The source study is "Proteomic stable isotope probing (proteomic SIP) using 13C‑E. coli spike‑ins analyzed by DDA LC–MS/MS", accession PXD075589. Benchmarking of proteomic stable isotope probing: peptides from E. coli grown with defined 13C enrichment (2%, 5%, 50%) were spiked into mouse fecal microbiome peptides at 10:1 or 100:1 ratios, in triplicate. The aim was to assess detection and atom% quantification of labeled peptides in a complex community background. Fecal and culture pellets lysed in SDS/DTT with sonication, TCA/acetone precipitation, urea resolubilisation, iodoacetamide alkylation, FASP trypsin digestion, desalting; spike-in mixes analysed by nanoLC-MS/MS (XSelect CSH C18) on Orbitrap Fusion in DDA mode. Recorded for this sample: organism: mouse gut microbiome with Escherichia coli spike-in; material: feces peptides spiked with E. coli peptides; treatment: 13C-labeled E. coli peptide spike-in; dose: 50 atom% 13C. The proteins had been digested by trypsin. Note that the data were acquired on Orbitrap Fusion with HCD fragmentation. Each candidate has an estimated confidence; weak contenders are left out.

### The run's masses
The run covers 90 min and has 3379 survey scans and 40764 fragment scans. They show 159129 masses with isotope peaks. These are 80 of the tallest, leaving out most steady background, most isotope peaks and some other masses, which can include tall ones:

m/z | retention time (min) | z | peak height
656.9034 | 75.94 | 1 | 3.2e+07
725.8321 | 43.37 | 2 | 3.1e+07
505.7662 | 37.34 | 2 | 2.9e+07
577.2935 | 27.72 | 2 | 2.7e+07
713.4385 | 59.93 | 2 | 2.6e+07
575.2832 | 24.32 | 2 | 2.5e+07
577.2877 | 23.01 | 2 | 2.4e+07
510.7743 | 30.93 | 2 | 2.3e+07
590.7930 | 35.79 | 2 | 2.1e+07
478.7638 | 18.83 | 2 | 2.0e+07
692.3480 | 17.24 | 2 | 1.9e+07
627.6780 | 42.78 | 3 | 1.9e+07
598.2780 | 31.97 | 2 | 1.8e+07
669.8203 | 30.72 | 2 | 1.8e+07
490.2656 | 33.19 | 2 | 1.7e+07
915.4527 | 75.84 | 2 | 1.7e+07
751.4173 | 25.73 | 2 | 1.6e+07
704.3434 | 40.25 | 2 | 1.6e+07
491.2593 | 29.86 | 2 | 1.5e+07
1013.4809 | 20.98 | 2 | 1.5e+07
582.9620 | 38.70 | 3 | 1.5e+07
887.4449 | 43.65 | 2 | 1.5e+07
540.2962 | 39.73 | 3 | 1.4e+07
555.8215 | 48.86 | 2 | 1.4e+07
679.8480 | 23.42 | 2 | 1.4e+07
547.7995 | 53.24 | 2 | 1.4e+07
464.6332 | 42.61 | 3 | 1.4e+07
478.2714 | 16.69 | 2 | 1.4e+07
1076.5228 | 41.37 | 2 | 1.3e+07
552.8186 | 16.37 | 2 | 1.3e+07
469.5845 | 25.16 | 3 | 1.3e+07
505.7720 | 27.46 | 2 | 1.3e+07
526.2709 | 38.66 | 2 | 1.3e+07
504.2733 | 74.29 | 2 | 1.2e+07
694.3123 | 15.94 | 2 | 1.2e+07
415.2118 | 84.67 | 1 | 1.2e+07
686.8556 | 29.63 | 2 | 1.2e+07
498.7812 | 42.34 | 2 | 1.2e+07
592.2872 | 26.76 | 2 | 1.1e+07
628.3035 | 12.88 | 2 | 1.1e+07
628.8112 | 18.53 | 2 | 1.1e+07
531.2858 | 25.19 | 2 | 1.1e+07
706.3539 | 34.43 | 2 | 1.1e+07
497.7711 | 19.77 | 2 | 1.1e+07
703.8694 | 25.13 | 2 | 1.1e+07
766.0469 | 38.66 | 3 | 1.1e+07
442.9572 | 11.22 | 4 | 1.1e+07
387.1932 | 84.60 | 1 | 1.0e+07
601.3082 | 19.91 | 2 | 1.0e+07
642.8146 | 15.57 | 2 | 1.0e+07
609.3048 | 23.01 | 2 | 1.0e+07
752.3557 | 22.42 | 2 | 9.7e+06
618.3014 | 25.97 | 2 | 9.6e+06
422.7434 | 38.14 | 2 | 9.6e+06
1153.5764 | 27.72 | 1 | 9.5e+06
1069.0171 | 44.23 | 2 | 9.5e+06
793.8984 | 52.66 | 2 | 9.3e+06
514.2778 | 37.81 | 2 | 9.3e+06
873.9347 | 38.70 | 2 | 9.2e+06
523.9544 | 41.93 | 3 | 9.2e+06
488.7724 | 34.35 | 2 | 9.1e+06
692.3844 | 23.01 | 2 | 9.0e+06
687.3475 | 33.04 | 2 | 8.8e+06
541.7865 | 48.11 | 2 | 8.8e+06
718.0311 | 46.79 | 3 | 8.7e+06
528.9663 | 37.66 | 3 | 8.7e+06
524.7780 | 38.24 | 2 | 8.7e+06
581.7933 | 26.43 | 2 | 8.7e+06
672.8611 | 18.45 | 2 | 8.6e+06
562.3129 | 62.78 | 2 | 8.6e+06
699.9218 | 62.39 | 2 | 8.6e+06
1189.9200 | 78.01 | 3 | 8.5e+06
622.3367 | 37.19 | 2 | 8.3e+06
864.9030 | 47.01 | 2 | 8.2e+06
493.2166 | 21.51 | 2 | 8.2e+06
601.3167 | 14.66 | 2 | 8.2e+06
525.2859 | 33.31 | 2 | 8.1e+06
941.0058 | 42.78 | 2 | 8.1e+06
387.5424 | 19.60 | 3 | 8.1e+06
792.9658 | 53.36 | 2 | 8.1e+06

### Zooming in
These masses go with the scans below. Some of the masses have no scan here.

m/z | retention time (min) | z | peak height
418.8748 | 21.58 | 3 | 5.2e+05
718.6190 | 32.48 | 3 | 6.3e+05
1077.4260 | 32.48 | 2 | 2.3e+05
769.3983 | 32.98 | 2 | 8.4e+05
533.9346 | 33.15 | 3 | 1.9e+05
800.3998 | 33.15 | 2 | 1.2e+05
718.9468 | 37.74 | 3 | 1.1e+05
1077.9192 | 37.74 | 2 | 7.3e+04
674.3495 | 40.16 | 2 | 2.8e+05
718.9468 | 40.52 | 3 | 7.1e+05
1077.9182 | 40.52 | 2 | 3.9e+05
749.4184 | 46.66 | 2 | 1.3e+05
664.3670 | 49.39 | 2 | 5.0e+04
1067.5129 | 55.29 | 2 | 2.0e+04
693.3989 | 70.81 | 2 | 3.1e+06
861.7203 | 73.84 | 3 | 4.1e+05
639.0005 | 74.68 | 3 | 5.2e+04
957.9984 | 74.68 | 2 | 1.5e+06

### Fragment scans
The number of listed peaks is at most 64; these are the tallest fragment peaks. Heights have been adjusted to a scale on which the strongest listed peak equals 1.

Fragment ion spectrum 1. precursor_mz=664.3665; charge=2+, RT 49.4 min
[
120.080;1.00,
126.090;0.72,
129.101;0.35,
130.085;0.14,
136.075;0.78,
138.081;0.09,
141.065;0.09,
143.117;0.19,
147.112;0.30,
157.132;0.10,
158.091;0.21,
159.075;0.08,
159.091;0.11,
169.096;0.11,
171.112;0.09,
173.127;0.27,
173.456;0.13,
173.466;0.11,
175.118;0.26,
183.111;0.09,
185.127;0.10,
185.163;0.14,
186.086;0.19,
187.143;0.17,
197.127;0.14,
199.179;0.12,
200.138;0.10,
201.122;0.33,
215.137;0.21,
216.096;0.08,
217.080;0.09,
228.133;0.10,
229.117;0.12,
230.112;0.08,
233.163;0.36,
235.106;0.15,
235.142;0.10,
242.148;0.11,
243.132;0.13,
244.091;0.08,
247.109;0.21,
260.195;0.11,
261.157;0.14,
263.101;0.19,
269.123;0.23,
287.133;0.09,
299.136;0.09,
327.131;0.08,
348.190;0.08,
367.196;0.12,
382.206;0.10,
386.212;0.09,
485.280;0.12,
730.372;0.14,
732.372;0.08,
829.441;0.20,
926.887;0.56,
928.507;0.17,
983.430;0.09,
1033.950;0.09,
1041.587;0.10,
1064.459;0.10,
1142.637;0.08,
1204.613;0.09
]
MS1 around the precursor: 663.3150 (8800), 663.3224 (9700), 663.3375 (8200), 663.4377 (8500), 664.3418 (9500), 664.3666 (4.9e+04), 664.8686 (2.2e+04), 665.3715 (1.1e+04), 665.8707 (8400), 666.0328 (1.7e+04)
Peptide call: NATLVVSYIGYK, 99%
Identified fragments:
129.101 → y1-H2O
130.085 → y1-NH3
136.075 → imm Y
147.112 → y1
158.091 → a2
186.086 → b2
269.123 → b3-H2O
287.133 → b3
367.196 → y3
382.206 → b4-H2O
730.372 → y6
829.441 → y7
928.507 → y8
1041.587 → y9
1142.637 → y10

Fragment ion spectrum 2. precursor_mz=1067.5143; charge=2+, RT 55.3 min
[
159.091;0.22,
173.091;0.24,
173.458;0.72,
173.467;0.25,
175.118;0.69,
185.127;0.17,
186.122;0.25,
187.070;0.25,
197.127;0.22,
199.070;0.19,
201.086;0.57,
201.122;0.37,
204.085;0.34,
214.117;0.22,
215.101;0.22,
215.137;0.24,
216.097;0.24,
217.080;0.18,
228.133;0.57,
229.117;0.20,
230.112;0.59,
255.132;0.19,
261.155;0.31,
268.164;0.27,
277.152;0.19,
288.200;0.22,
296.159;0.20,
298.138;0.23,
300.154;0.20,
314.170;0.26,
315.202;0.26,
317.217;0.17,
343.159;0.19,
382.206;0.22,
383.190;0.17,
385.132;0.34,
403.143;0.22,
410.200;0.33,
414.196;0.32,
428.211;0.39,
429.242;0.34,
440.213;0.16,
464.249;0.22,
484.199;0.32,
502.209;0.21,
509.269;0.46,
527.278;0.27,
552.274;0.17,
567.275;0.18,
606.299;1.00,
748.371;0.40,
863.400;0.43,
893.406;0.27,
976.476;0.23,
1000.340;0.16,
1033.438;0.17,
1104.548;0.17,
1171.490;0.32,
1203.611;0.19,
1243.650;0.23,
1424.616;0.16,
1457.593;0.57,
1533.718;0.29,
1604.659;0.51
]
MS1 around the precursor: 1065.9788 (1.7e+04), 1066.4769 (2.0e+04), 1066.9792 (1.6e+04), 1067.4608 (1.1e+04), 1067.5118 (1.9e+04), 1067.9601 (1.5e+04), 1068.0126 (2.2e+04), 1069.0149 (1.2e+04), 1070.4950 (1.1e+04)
Peptide call: DADTVVTNDVQLN(deam)GISQMGR, 99%
Identified fragments:
175.118 → y1
187.070 → b2
385.132 → b4-H2O
403.143 → b4
484.199 → b5-H2O
502.209 → b5
748.371 → y7
863.400 → y8
976.476 → y9
1104.548 → y10
1203.611 → y11
1533.718 → y14

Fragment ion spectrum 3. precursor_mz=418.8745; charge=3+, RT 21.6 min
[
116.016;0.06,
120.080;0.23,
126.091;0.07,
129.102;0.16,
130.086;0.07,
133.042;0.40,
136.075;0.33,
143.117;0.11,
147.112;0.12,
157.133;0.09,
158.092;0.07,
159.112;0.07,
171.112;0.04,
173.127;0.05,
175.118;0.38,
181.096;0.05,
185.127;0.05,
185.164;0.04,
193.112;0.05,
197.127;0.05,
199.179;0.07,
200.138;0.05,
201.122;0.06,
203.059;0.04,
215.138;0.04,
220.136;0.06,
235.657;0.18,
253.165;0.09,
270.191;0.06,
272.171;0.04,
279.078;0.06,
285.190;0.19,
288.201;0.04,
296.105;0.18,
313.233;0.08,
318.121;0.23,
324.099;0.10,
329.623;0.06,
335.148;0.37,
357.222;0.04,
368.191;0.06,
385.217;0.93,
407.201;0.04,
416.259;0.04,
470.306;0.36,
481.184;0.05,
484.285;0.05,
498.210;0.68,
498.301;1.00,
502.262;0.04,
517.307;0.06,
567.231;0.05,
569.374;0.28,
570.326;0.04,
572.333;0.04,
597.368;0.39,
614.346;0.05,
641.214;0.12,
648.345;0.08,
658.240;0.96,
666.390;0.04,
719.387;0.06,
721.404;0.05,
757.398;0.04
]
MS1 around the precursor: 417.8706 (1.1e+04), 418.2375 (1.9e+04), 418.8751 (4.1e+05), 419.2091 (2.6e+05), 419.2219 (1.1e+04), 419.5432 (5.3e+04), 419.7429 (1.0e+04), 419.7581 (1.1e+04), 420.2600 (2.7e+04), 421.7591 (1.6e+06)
Peptide call: LRDLVC(cam)YC(cam)R, 99%
Identified fragments:
133.042 → imm C(cam)
136.075 → imm Y
158.092 → y1-NH3
175.118 → y1
193.112 → b3 2+
253.165 → b2-NH3
270.191 → b2
296.105 → internal-C(cam)Y-CO
318.121 → y2-NH3
324.099 → internal-C(cam)Y
329.623 → y4 2+
335.148 → y2
357.222 → a3
368.191 → b3-NH3
385.217 → b3
470.306 → a4
481.184 → y3-NH3
484.285 → internal-RDLV
498.210 → y3
498.301 → b4
569.374 → a5
597.368 → b5
641.214 → y4-NH3
658.240 → y4
757.398 → b6

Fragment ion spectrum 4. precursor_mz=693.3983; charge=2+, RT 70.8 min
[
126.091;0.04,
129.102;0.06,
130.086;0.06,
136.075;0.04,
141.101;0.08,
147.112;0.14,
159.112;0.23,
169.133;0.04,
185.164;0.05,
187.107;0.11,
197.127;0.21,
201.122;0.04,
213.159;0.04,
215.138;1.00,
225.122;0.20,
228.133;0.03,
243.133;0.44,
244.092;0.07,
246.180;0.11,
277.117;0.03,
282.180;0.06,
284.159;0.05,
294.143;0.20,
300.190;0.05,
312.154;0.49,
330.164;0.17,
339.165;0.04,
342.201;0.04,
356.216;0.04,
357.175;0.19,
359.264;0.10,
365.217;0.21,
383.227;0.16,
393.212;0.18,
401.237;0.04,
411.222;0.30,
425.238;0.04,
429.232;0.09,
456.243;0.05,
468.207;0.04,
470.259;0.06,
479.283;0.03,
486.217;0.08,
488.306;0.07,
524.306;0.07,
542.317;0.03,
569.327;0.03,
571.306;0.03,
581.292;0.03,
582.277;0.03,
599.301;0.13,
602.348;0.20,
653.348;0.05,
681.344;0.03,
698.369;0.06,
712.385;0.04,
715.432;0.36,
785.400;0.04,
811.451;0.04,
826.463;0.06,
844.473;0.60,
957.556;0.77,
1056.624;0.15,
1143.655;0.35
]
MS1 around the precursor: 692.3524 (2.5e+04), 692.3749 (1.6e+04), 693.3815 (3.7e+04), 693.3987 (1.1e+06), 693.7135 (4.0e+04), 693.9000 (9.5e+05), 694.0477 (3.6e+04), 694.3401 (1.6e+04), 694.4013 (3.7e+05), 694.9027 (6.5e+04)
Peptide call: unassigned

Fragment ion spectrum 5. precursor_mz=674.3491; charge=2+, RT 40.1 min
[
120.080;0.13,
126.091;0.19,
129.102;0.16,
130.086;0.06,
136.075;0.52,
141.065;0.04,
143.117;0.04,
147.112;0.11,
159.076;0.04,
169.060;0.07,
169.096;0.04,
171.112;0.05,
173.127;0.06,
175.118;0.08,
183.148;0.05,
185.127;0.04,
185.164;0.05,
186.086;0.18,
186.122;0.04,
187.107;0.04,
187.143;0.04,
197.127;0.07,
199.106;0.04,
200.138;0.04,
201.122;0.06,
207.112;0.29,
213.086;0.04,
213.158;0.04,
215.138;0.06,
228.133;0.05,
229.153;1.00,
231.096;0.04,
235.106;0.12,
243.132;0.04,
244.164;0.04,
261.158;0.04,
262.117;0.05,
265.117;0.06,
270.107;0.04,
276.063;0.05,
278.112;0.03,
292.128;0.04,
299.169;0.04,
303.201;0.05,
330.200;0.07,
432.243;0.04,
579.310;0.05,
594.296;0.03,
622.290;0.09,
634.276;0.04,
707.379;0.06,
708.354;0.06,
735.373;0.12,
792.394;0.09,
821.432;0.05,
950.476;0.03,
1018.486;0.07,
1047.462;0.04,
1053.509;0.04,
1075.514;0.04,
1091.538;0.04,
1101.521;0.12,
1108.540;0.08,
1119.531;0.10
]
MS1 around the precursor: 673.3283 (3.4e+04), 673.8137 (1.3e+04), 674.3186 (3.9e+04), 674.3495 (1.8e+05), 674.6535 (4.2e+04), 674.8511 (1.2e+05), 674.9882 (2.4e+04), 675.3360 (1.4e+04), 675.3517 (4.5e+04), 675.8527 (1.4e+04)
Peptide call: GQLEGHLGPETPL, 99%
Identified fragments:
169.060 → b2-NH3
186.086 → b2
229.153 → y2
299.169 → b3
330.200 → y3
594.296 → a6
622.290 → b6
707.379 → a7
735.373 → b7
792.394 → b8
1018.486 → b10
1091.538 → a11
1101.521 → b11-H2O
1119.531 → b11

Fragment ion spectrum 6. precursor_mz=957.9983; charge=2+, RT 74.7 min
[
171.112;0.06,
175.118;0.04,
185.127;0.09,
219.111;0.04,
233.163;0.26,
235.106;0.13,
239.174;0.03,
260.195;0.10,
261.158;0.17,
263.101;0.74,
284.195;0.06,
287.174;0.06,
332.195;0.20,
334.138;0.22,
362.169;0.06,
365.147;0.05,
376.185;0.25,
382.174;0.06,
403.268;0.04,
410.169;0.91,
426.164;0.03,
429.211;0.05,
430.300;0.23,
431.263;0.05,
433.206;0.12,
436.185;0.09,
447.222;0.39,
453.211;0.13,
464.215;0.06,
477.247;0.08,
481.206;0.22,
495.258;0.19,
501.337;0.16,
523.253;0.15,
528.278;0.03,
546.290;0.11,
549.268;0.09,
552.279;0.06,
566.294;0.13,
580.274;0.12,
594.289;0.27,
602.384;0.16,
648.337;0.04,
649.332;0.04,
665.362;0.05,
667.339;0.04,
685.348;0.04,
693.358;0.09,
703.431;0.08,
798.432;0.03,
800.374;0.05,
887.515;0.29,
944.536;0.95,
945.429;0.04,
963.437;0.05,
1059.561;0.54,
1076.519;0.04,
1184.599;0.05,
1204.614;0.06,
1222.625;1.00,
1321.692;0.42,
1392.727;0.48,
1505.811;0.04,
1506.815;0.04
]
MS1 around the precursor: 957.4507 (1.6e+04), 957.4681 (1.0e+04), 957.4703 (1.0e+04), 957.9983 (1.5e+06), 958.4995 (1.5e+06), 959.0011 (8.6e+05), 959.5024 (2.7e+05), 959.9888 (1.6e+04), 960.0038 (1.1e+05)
Peptide call: FDFIAVYDGPSTTAGLLK, 99%
Identified fragments:
171.112 → internal-AV
185.127 → internal-IA
233.163 → internal-FI-CO
235.106 → a2
260.195 → y2
261.158 → internal-FI
263.101 → b2
284.195 → internal-IAV
332.195 → internal-FIA
376.185 → internal-DFI
382.174 → a3
410.169 → b3
430.300 → y4
431.263 → internal-FIAV
447.222 → internal-DFIA
495.258 → a4
501.337 → y5
523.253 → b4
566.294 → a5
594.289 → b5
602.384 → y6
665.362 → a6
693.358 → b6
703.431 → y7
887.515 → y9
944.536 → y10
1059.561 → y11
1204.614 → y12-H2O
1222.625 → y12
1321.692 → y13
1392.727 → y14
1505.811 → y15
1506.815 → y15 M+1

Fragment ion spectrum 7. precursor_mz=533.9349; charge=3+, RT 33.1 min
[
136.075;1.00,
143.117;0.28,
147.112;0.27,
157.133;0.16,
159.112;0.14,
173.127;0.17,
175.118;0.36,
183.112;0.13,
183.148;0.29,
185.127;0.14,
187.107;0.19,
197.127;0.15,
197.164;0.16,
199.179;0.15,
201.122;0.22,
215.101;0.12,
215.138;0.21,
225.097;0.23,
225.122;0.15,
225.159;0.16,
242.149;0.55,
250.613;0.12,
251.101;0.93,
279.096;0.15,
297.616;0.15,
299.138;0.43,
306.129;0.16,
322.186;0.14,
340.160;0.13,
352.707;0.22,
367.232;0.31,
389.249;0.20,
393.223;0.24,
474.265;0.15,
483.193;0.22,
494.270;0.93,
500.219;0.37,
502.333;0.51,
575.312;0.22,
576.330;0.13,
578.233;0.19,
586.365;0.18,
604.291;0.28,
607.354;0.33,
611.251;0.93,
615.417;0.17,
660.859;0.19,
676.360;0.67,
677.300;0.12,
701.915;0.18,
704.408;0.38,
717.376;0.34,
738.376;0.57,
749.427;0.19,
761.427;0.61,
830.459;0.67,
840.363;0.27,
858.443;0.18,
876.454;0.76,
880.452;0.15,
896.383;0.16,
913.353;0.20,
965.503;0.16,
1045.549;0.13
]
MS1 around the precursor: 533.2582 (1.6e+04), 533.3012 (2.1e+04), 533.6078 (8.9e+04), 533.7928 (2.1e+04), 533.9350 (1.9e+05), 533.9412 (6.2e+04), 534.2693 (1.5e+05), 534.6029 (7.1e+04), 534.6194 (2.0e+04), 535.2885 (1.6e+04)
Peptide call: SHSGNQLDGPITAFR, 99%
Identified fragments:
175.118 → y1
225.097 → b2
297.616 → b6-NH3 2+
306.129 → b6 2+
322.186 → y2
352.707 → y6 2+
393.223 → y3
483.193 → b5
494.270 → y4
604.291 → b12 2+
607.354 → y5
611.251 → b6
704.408 → y6
761.427 → y7
858.443 → y8-H2O
876.454 → y8
896.383 → b9

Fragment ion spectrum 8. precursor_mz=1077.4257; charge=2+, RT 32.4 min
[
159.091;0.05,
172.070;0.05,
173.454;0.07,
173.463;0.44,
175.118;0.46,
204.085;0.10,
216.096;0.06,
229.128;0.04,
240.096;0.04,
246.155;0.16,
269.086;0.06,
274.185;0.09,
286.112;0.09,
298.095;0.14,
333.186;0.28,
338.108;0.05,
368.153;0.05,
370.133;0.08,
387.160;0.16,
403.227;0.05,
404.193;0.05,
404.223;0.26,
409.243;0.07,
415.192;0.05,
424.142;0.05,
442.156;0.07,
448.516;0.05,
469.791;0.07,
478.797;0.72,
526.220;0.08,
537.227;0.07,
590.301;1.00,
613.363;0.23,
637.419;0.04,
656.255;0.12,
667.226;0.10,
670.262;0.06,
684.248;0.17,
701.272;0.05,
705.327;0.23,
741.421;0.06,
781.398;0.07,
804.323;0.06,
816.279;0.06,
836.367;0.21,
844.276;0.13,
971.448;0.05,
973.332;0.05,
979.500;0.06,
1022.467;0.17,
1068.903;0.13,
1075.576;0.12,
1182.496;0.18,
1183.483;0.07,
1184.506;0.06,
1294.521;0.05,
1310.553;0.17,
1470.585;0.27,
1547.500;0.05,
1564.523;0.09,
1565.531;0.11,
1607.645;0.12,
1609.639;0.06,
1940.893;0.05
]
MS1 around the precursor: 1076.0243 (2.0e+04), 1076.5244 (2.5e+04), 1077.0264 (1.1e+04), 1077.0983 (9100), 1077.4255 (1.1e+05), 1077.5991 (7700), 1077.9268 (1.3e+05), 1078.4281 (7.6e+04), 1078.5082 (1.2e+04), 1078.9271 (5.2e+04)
Peptide call: NGNTC(cam)HC(cam)QC(cam)SVMDWASAR, 99%
Identified fragments:
159.091 → imm W
172.070 → b2
175.118 → y1
216.096 → internal-NT
229.128 → y2-NH3
246.155 → y2
269.086 → b3-NH3
286.112 → b3
298.095 → internal-C(cam)H
333.186 → y3
370.133 → b4-NH3
387.160 → b4
404.223 → y4
590.301 → y5
656.255 → a6
667.226 → b6-NH3
684.248 → b6
705.327 → y6
804.323 → y13 2+
816.279 → a7
836.367 → y7
844.276 → b7
1022.467 → y9
1068.903 → prec-NH3 2+
1182.496 → y10
1310.553 → y11
1470.585 → y12
1547.500 → b13-NH3
1564.523 → b13
1565.531 → b13 M+1
1607.645 → y13

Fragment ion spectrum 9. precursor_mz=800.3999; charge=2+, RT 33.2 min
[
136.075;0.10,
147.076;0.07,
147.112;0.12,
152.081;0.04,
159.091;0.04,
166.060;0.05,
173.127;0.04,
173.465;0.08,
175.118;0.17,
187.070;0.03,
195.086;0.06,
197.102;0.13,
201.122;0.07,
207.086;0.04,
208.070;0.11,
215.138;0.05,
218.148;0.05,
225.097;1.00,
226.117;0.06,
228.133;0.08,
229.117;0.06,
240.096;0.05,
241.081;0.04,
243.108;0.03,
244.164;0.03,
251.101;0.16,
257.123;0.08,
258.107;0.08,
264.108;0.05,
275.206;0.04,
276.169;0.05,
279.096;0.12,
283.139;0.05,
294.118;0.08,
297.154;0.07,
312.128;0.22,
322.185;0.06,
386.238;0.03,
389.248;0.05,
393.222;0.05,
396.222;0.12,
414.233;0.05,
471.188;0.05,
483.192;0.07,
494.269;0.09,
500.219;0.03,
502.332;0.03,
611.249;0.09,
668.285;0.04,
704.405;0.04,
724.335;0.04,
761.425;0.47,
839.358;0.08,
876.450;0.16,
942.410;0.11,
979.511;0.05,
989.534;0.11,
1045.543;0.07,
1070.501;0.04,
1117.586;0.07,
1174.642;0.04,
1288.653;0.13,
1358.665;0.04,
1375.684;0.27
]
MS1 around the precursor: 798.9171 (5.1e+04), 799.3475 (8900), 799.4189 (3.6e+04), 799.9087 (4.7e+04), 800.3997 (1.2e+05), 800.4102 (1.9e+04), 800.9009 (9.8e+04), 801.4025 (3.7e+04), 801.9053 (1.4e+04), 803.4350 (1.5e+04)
The same neutral mass as scan 7, in a different charge state and at about the same time. The peaks in common include that scan's b6, y1, y2, y3, y4, y6, y7 and y8.
Peptide call: SHSGNQLDGPITAFR, 99%
Identified fragments:
175.118 → y1
197.102 → a2
201.122 → internal-LD-CO
207.086 → b2-H2O
215.138 → internal-IT
225.097 → b2
229.117 → internal-LD
243.108 → internal-NQ
294.118 → b3-H2O
312.128 → b3
322.185 → y2
393.222 → y3
483.192 → b5
494.269 → y4
611.249 → b6
704.405 → y6
724.335 → b7
761.425 → y7
839.358 → b8
876.450 → y8
989.534 → y9
1117.586 → y10
1288.653 → y12
1358.665 → y13-NH3
1375.684 → y13

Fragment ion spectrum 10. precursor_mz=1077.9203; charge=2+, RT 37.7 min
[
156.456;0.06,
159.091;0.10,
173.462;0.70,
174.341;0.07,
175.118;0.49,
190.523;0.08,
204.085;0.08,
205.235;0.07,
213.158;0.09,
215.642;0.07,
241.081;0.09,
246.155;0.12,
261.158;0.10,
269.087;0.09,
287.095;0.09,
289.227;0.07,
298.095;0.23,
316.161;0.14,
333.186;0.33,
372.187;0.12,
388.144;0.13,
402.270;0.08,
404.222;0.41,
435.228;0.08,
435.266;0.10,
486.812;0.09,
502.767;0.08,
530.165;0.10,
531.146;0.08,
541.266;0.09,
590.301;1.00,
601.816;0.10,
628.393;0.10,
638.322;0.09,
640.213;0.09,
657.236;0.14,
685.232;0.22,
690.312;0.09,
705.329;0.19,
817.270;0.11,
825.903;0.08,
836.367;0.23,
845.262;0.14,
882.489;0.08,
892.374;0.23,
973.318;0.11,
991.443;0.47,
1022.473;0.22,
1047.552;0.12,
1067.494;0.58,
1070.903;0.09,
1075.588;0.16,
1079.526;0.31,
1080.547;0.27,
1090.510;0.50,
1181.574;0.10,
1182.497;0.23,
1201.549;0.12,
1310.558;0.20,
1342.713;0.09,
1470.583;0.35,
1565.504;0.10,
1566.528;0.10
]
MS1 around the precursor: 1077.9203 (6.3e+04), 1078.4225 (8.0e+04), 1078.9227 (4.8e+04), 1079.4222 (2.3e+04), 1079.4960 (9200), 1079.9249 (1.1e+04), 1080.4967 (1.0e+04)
Compared with scan 8, the neutral mass is about 0.99 Da heavier. Recurring here: that scan's y4, y5, y6, y7, y9, y10, y11 and y12. Moved by the same mass: that scan's b3 to 287.095, b4 to 388.144, b6 to 685.232, b7 to 845.262, b13 to 1565.504.
Peptide call: N(deam)GNTC(cam)HC(cam)QC(cam)SVMDWASAR, 85%; or NGN(deam)TC(cam)HC(cam)QC(cam)SVMDWASAR, 10%
Identified fragments for the first candidate:
159.091 → imm W
175.118 → y1
246.155 → y2
269.087 → b3-H2O
287.095 → b3
298.095 → internal-C(cam)H
316.161 → y3-NH3
333.186 → y3
388.144 → b4
404.222 → y4
530.165 → b5-H2O
531.146 → b5-NH3
590.301 → y5
657.236 → a6
685.232 → b6
705.329 → y6
817.270 → a7
836.367 → y7
845.262 → b7
973.318 → b8
1022.473 → y9
1182.497 → y10
1310.558 → y11
1470.583 → y12
1565.504 → b13

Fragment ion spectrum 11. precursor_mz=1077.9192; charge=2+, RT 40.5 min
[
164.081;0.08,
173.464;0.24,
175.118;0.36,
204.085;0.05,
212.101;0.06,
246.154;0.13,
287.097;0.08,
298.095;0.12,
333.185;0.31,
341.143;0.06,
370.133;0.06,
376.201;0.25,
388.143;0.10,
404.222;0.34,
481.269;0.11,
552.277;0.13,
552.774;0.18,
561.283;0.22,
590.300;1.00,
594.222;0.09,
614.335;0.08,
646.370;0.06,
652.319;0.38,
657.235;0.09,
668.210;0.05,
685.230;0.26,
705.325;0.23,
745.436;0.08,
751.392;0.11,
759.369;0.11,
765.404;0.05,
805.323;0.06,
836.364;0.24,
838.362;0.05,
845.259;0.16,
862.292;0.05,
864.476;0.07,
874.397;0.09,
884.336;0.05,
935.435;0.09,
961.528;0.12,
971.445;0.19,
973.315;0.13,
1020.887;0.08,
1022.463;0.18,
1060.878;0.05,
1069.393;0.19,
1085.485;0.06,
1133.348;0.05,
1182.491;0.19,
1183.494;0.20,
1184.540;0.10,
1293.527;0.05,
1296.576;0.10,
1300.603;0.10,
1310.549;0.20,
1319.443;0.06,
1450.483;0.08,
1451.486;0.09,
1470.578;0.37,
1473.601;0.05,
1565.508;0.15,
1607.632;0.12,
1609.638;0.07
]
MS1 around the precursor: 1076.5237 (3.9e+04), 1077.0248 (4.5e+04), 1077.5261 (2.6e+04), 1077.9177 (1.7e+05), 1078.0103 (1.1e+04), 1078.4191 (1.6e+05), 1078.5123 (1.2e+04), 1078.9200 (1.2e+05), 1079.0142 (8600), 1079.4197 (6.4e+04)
Same precursor as scan 10, but 3 min later. Shared peaks include scan 10's y4, y5, y6, y7, y9, y10, y11 and y12.
Peptide call: N(deam)GNTC(cam)HC(cam)QC(cam)SVMDWASAR, 60%; or NGN(deam)TC(cam)HC(cam)QC(cam)SVMDWASAR, 30%
Identified fragments for the first candidate:
175.118 → y1
246.154 → y2
287.097 → b3
298.095 → internal-C(cam)H
333.185 → y3
370.133 → b4-H2O
388.143 → b4
404.222 → y4
590.300 → y5
657.235 → a6
668.210 → b6-NH3
685.230 → b6
705.325 → y6
836.364 → y7
845.259 → b7
884.336 → y14 2+
935.435 → y8
973.315 → b8
1022.463 → y9
1069.393 → prec-NH3 2+
1133.348 → b9
1182.491 → y10
1183.494 → y10 M+1
1293.527 → y11-NH3
1310.549 → y11
1319.443 → b11
1450.483 → b12
1451.486 → b12 M+1
1470.578 → y12
1565.508 → b13
1607.632 → y13

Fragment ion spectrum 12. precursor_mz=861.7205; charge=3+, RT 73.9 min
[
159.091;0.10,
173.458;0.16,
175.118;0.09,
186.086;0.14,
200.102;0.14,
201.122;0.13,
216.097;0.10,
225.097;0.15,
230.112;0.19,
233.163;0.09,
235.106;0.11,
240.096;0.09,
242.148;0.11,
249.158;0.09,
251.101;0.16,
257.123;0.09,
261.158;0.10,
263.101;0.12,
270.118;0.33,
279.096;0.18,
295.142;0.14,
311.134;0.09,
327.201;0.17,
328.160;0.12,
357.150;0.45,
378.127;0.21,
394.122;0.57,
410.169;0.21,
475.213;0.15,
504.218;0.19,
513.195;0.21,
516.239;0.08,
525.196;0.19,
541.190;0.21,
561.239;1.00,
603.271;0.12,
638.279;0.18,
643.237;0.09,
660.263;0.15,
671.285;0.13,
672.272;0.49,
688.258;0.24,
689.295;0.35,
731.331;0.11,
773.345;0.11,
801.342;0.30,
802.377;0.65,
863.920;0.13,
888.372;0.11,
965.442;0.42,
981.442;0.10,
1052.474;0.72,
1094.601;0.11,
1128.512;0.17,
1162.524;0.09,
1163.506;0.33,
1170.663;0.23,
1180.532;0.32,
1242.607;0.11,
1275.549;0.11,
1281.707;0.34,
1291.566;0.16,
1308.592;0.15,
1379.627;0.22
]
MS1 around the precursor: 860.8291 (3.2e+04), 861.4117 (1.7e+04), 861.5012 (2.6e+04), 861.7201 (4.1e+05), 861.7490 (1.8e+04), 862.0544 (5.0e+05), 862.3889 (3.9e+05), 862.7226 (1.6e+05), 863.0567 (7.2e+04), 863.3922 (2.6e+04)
Peptide call: YDDFFLSSTQAQQSYLQGFSHN, 99%
Identified fragments:
186.086 → internal-QG
200.102 → internal-QA
201.122 → internal-LS
216.097 → internal-QS
225.097 → internal-SH
230.112 → internal-TQ
233.163 → internal-FL-CO
235.106 → internal-FS
242.148 → internal-LQ
251.101 → a2
257.123 → internal-QQ
261.158 → internal-FL
263.101 → internal-DF
270.118 → y2
279.096 → b2
295.142 → internal-FF
328.160 → internal-QAQ
357.150 → y3
378.127 → internal-DDF
394.122 → b3
410.169 → internal-DFF
504.218 → y4
513.195 → a4
525.196 → internal-DDFF
541.190 → b4
561.239 → y5
660.263 → a5
671.285 → y6-H2O
672.272 → y6-NH3
688.258 → b5
689.295 → y6
773.345 → a6
801.342 → b6
802.377 → y7
888.372 → b7
965.442 → y8
1052.474 → y9
1162.524 → y10-H2O
1163.506 → y10-NH3
1180.532 → y10
1275.549 → b11
1291.566 → y11-NH3
1308.592 → y11
1379.627 → y12

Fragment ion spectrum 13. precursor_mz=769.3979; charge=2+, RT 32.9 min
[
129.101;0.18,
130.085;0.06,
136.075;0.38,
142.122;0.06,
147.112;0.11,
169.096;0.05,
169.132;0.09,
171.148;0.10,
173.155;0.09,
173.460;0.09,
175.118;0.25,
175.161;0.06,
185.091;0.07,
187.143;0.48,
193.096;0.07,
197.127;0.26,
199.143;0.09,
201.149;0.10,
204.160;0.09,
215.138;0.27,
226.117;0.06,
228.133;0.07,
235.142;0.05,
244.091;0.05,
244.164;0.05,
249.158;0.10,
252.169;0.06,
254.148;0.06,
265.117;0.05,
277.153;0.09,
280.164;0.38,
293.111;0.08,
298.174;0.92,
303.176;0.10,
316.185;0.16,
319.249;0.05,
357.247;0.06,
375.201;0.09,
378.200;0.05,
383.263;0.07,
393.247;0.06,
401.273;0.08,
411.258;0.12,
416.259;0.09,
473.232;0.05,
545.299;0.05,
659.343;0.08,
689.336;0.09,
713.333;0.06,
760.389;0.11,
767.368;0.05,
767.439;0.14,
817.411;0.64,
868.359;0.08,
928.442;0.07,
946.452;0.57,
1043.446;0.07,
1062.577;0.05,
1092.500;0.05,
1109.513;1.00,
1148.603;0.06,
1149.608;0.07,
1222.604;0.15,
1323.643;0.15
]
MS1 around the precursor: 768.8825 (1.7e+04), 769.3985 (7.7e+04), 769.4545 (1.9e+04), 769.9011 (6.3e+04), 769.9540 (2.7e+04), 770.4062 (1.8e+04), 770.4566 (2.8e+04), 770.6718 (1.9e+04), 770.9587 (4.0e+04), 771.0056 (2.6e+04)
Peptide call: ITTIYEGTNEIQR, 99%
Identified fragments:
136.075 → imm Y
175.118 → y1
187.143 → a2
197.127 → b2-H2O
215.138 → b2
244.091 → internal-NE
249.158 → internal-IY-CO
265.117 → internal-YE-CO
277.153 → internal-IY
293.111 → internal-YE
298.174 → b3-H2O
303.176 → y2
316.185 → b3
378.200 → internal-TIY
411.258 → b4-H2O
416.259 → y3
545.299 → y4
659.343 → y5
760.389 → y6
817.411 → y7
928.442 → y8-H2O
946.452 → y8
1109.513 → y9
1222.604 → y10
1323.643 → y11

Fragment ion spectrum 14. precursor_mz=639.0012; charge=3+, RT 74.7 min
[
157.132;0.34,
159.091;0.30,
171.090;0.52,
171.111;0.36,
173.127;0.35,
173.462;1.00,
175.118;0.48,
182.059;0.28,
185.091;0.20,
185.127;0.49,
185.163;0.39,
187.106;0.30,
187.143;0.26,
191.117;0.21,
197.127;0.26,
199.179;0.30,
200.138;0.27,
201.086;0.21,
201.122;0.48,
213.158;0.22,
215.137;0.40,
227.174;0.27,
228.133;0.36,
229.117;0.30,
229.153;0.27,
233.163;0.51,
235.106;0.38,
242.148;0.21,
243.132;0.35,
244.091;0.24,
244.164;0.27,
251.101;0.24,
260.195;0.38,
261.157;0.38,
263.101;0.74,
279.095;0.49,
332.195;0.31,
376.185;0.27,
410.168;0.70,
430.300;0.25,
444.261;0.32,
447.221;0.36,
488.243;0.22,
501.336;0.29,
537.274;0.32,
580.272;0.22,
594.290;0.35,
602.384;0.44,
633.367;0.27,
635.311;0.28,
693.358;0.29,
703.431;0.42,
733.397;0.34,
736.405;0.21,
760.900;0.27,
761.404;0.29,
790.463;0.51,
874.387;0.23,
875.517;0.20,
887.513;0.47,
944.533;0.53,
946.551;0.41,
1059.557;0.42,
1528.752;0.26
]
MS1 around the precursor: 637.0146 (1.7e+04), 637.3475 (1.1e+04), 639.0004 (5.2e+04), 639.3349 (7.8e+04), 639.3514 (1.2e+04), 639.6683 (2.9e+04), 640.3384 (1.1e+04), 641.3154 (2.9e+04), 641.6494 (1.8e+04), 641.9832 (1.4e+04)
The same neutral mass as scan 6, in a different charge state and at about the same time. Shared peaks include that scan's y2, y4, y5, y6, y7, y9, y10 and y11.
Peptide call: FDFIAVYDGPSTTAGLLK, 99%
Identified fragments:
187.143 → y3 2+
235.106 → a2
242.148 → internal-AGL
260.195 → y2
263.101 → b2
332.195 → internal-FIA
376.185 → internal-DFI
410.168 → b3
430.300 → y4
444.261 → y9 2+
447.221 → internal-DFIA
501.336 → y5
594.290 → b5
602.384 → y6
693.358 → b6
703.431 → y7
790.463 → y8
887.513 → y9
944.533 → y10
1059.557 → y11

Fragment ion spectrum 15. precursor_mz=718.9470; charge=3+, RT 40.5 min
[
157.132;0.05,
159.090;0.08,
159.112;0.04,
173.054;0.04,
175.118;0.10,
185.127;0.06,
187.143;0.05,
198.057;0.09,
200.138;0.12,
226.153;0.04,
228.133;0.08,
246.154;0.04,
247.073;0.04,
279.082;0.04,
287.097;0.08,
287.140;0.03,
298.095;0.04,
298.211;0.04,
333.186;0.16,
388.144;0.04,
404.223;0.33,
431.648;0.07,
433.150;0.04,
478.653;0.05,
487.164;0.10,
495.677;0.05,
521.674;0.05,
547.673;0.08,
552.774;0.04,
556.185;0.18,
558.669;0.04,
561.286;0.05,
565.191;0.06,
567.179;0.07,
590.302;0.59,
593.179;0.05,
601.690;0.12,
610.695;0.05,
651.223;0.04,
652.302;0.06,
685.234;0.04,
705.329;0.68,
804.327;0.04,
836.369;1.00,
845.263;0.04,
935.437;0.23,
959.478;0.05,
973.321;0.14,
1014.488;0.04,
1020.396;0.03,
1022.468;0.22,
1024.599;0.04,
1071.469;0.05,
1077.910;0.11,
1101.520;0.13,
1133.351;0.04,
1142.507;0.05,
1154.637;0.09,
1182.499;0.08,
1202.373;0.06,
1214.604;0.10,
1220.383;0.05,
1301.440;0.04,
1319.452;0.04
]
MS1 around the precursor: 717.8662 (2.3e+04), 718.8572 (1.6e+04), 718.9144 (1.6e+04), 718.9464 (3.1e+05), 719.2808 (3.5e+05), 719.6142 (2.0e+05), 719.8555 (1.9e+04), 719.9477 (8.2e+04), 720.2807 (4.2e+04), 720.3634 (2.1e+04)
Same neutral mass as scan 10, at another charge, but 3 min later. The peaks in common include that scan's y2, y3, y4, y5, y6, y7, y9 and y10.
Peptide call: N(deam)GNTC(cam)HC(cam)QC(cam)SVMDWASAR, 99%
Identified fragments:
159.090 → imm W
173.054 → b2
175.118 → y1
246.154 → y2
247.073 → internal-MD
287.097 → b3
287.140 → y5-NH3 2+
298.095 → internal-C(cam)H
333.186 → y3
388.144 → b4
404.223 → y4
433.150 → internal-MDW
478.653 → b8-NH3 2+
487.164 → b8 2+
558.669 → b9-NH3 2+
567.179 → b9 2+
590.302 → y5
601.690 → b10-H2O 2+
610.695 → b10 2+
651.223 → b11-H2O 2+
685.234 → b6
705.329 → y6
804.327 → y13 2+
836.369 → y7
845.263 → b7
935.437 → y8
973.321 → b8
1020.396 → y17 2+
1022.468 → y9
1077.910 → prec 2+
1133.351 → b9
1182.499 → y10
1202.373 → b10-H2O
1220.383 → b10
1301.440 → b11-H2O
1319.452 → b11

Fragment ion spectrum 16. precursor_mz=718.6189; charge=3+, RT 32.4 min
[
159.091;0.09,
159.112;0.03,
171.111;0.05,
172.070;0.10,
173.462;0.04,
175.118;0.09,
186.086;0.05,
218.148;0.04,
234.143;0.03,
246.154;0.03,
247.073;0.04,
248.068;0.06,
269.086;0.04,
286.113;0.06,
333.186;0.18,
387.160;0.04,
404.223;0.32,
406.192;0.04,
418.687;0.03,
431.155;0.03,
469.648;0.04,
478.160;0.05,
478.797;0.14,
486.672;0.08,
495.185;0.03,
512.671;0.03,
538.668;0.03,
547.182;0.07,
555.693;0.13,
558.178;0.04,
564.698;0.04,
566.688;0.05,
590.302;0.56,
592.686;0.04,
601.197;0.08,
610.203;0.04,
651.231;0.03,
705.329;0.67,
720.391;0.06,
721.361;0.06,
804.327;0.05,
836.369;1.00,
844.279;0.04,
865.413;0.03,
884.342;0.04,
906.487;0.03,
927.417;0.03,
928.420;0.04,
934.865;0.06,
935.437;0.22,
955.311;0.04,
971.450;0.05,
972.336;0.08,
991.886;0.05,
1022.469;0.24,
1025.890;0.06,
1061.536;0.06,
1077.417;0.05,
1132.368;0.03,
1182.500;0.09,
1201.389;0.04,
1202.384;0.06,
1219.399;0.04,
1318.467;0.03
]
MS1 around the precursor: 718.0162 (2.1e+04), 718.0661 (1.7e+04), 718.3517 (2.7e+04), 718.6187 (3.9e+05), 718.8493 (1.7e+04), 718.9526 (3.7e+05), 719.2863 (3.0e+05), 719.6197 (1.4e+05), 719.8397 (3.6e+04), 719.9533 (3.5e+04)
Same neutral mass as scan 8, in a different charge state and at about the same time. Recurring here: scan 8's y3, y4, y5, y6, y7, y9, y10 and y13 2+.
Peptide call: NGNTC(cam)HC(cam)QC(cam)SVMDWASAR, 99%
Identified fragments:
159.091 → imm W
172.070 → b2
175.118 → y1
246.154 → y2
247.073 → internal-MD
248.068 → internal-C(cam)S
269.086 → b3-NH3
286.113 → b3
333.186 → y3
387.160 → b4
404.223 → y4
418.687 → y7 2+
478.160 → b8-NH3 2+
486.672 → b8 2+
558.178 → b9-NH3 2+
566.688 → b9 2+
590.302 → y5
601.197 → b10-H2O 2+
610.203 → b10 2+
705.329 → y6
804.327 → y13 2+
836.369 → y7
844.279 → b7
884.342 → y14 2+
934.865 → y15 2+
935.437 → y8
955.311 → b8-NH3
972.336 → b8
991.886 → y16 2+
1022.469 → y9
1077.417 → prec 2+
1132.368 → b9
1182.500 → y10
1201.389 → b10-H2O
1219.399 → b10
1318.467 → b11

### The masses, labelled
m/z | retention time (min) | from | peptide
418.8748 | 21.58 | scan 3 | LRDLVC(cam)YC(cam)R
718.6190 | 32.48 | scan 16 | NGNTC(cam)HC(cam)QC(cam)SVMDWASAR
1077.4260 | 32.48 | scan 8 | NGNTC(cam)HC(cam)QC(cam)SVMDWASAR
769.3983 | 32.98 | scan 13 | ITTIYEGTNEIQR
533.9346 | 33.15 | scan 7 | SHSGNQLDGPITAFR
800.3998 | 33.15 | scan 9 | SHSGNQLDGPITAFR
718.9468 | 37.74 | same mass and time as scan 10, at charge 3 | N(deam)GNTC(cam)HC(cam)QC(cam)SVMDWASAR (site uncertain)
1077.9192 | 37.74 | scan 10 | N(deam)GNTC(cam)HC(cam)QC(cam)SVMDWASAR (site uncertain)
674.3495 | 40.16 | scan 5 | GQLEGHLGPETPL
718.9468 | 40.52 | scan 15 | N(deam)GNTC(cam)HC(cam)QC(cam)SVMDWASAR
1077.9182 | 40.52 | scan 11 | N(deam)GNTC(cam)HC(cam)QC(cam)SVMDWASAR (site uncertain)
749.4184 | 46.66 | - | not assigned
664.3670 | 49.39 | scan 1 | NATLVVSYIGYK
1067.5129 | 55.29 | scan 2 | DADTVVTNDVQLN(deam)GISQMGR
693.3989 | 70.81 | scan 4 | not assigned
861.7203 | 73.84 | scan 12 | YDDFFLSSTQAQQSYLQGFSHN
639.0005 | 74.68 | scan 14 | FDFIAVYDGPSTTAGLLK
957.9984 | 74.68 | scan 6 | FDFIAVYDGPSTTAGLLK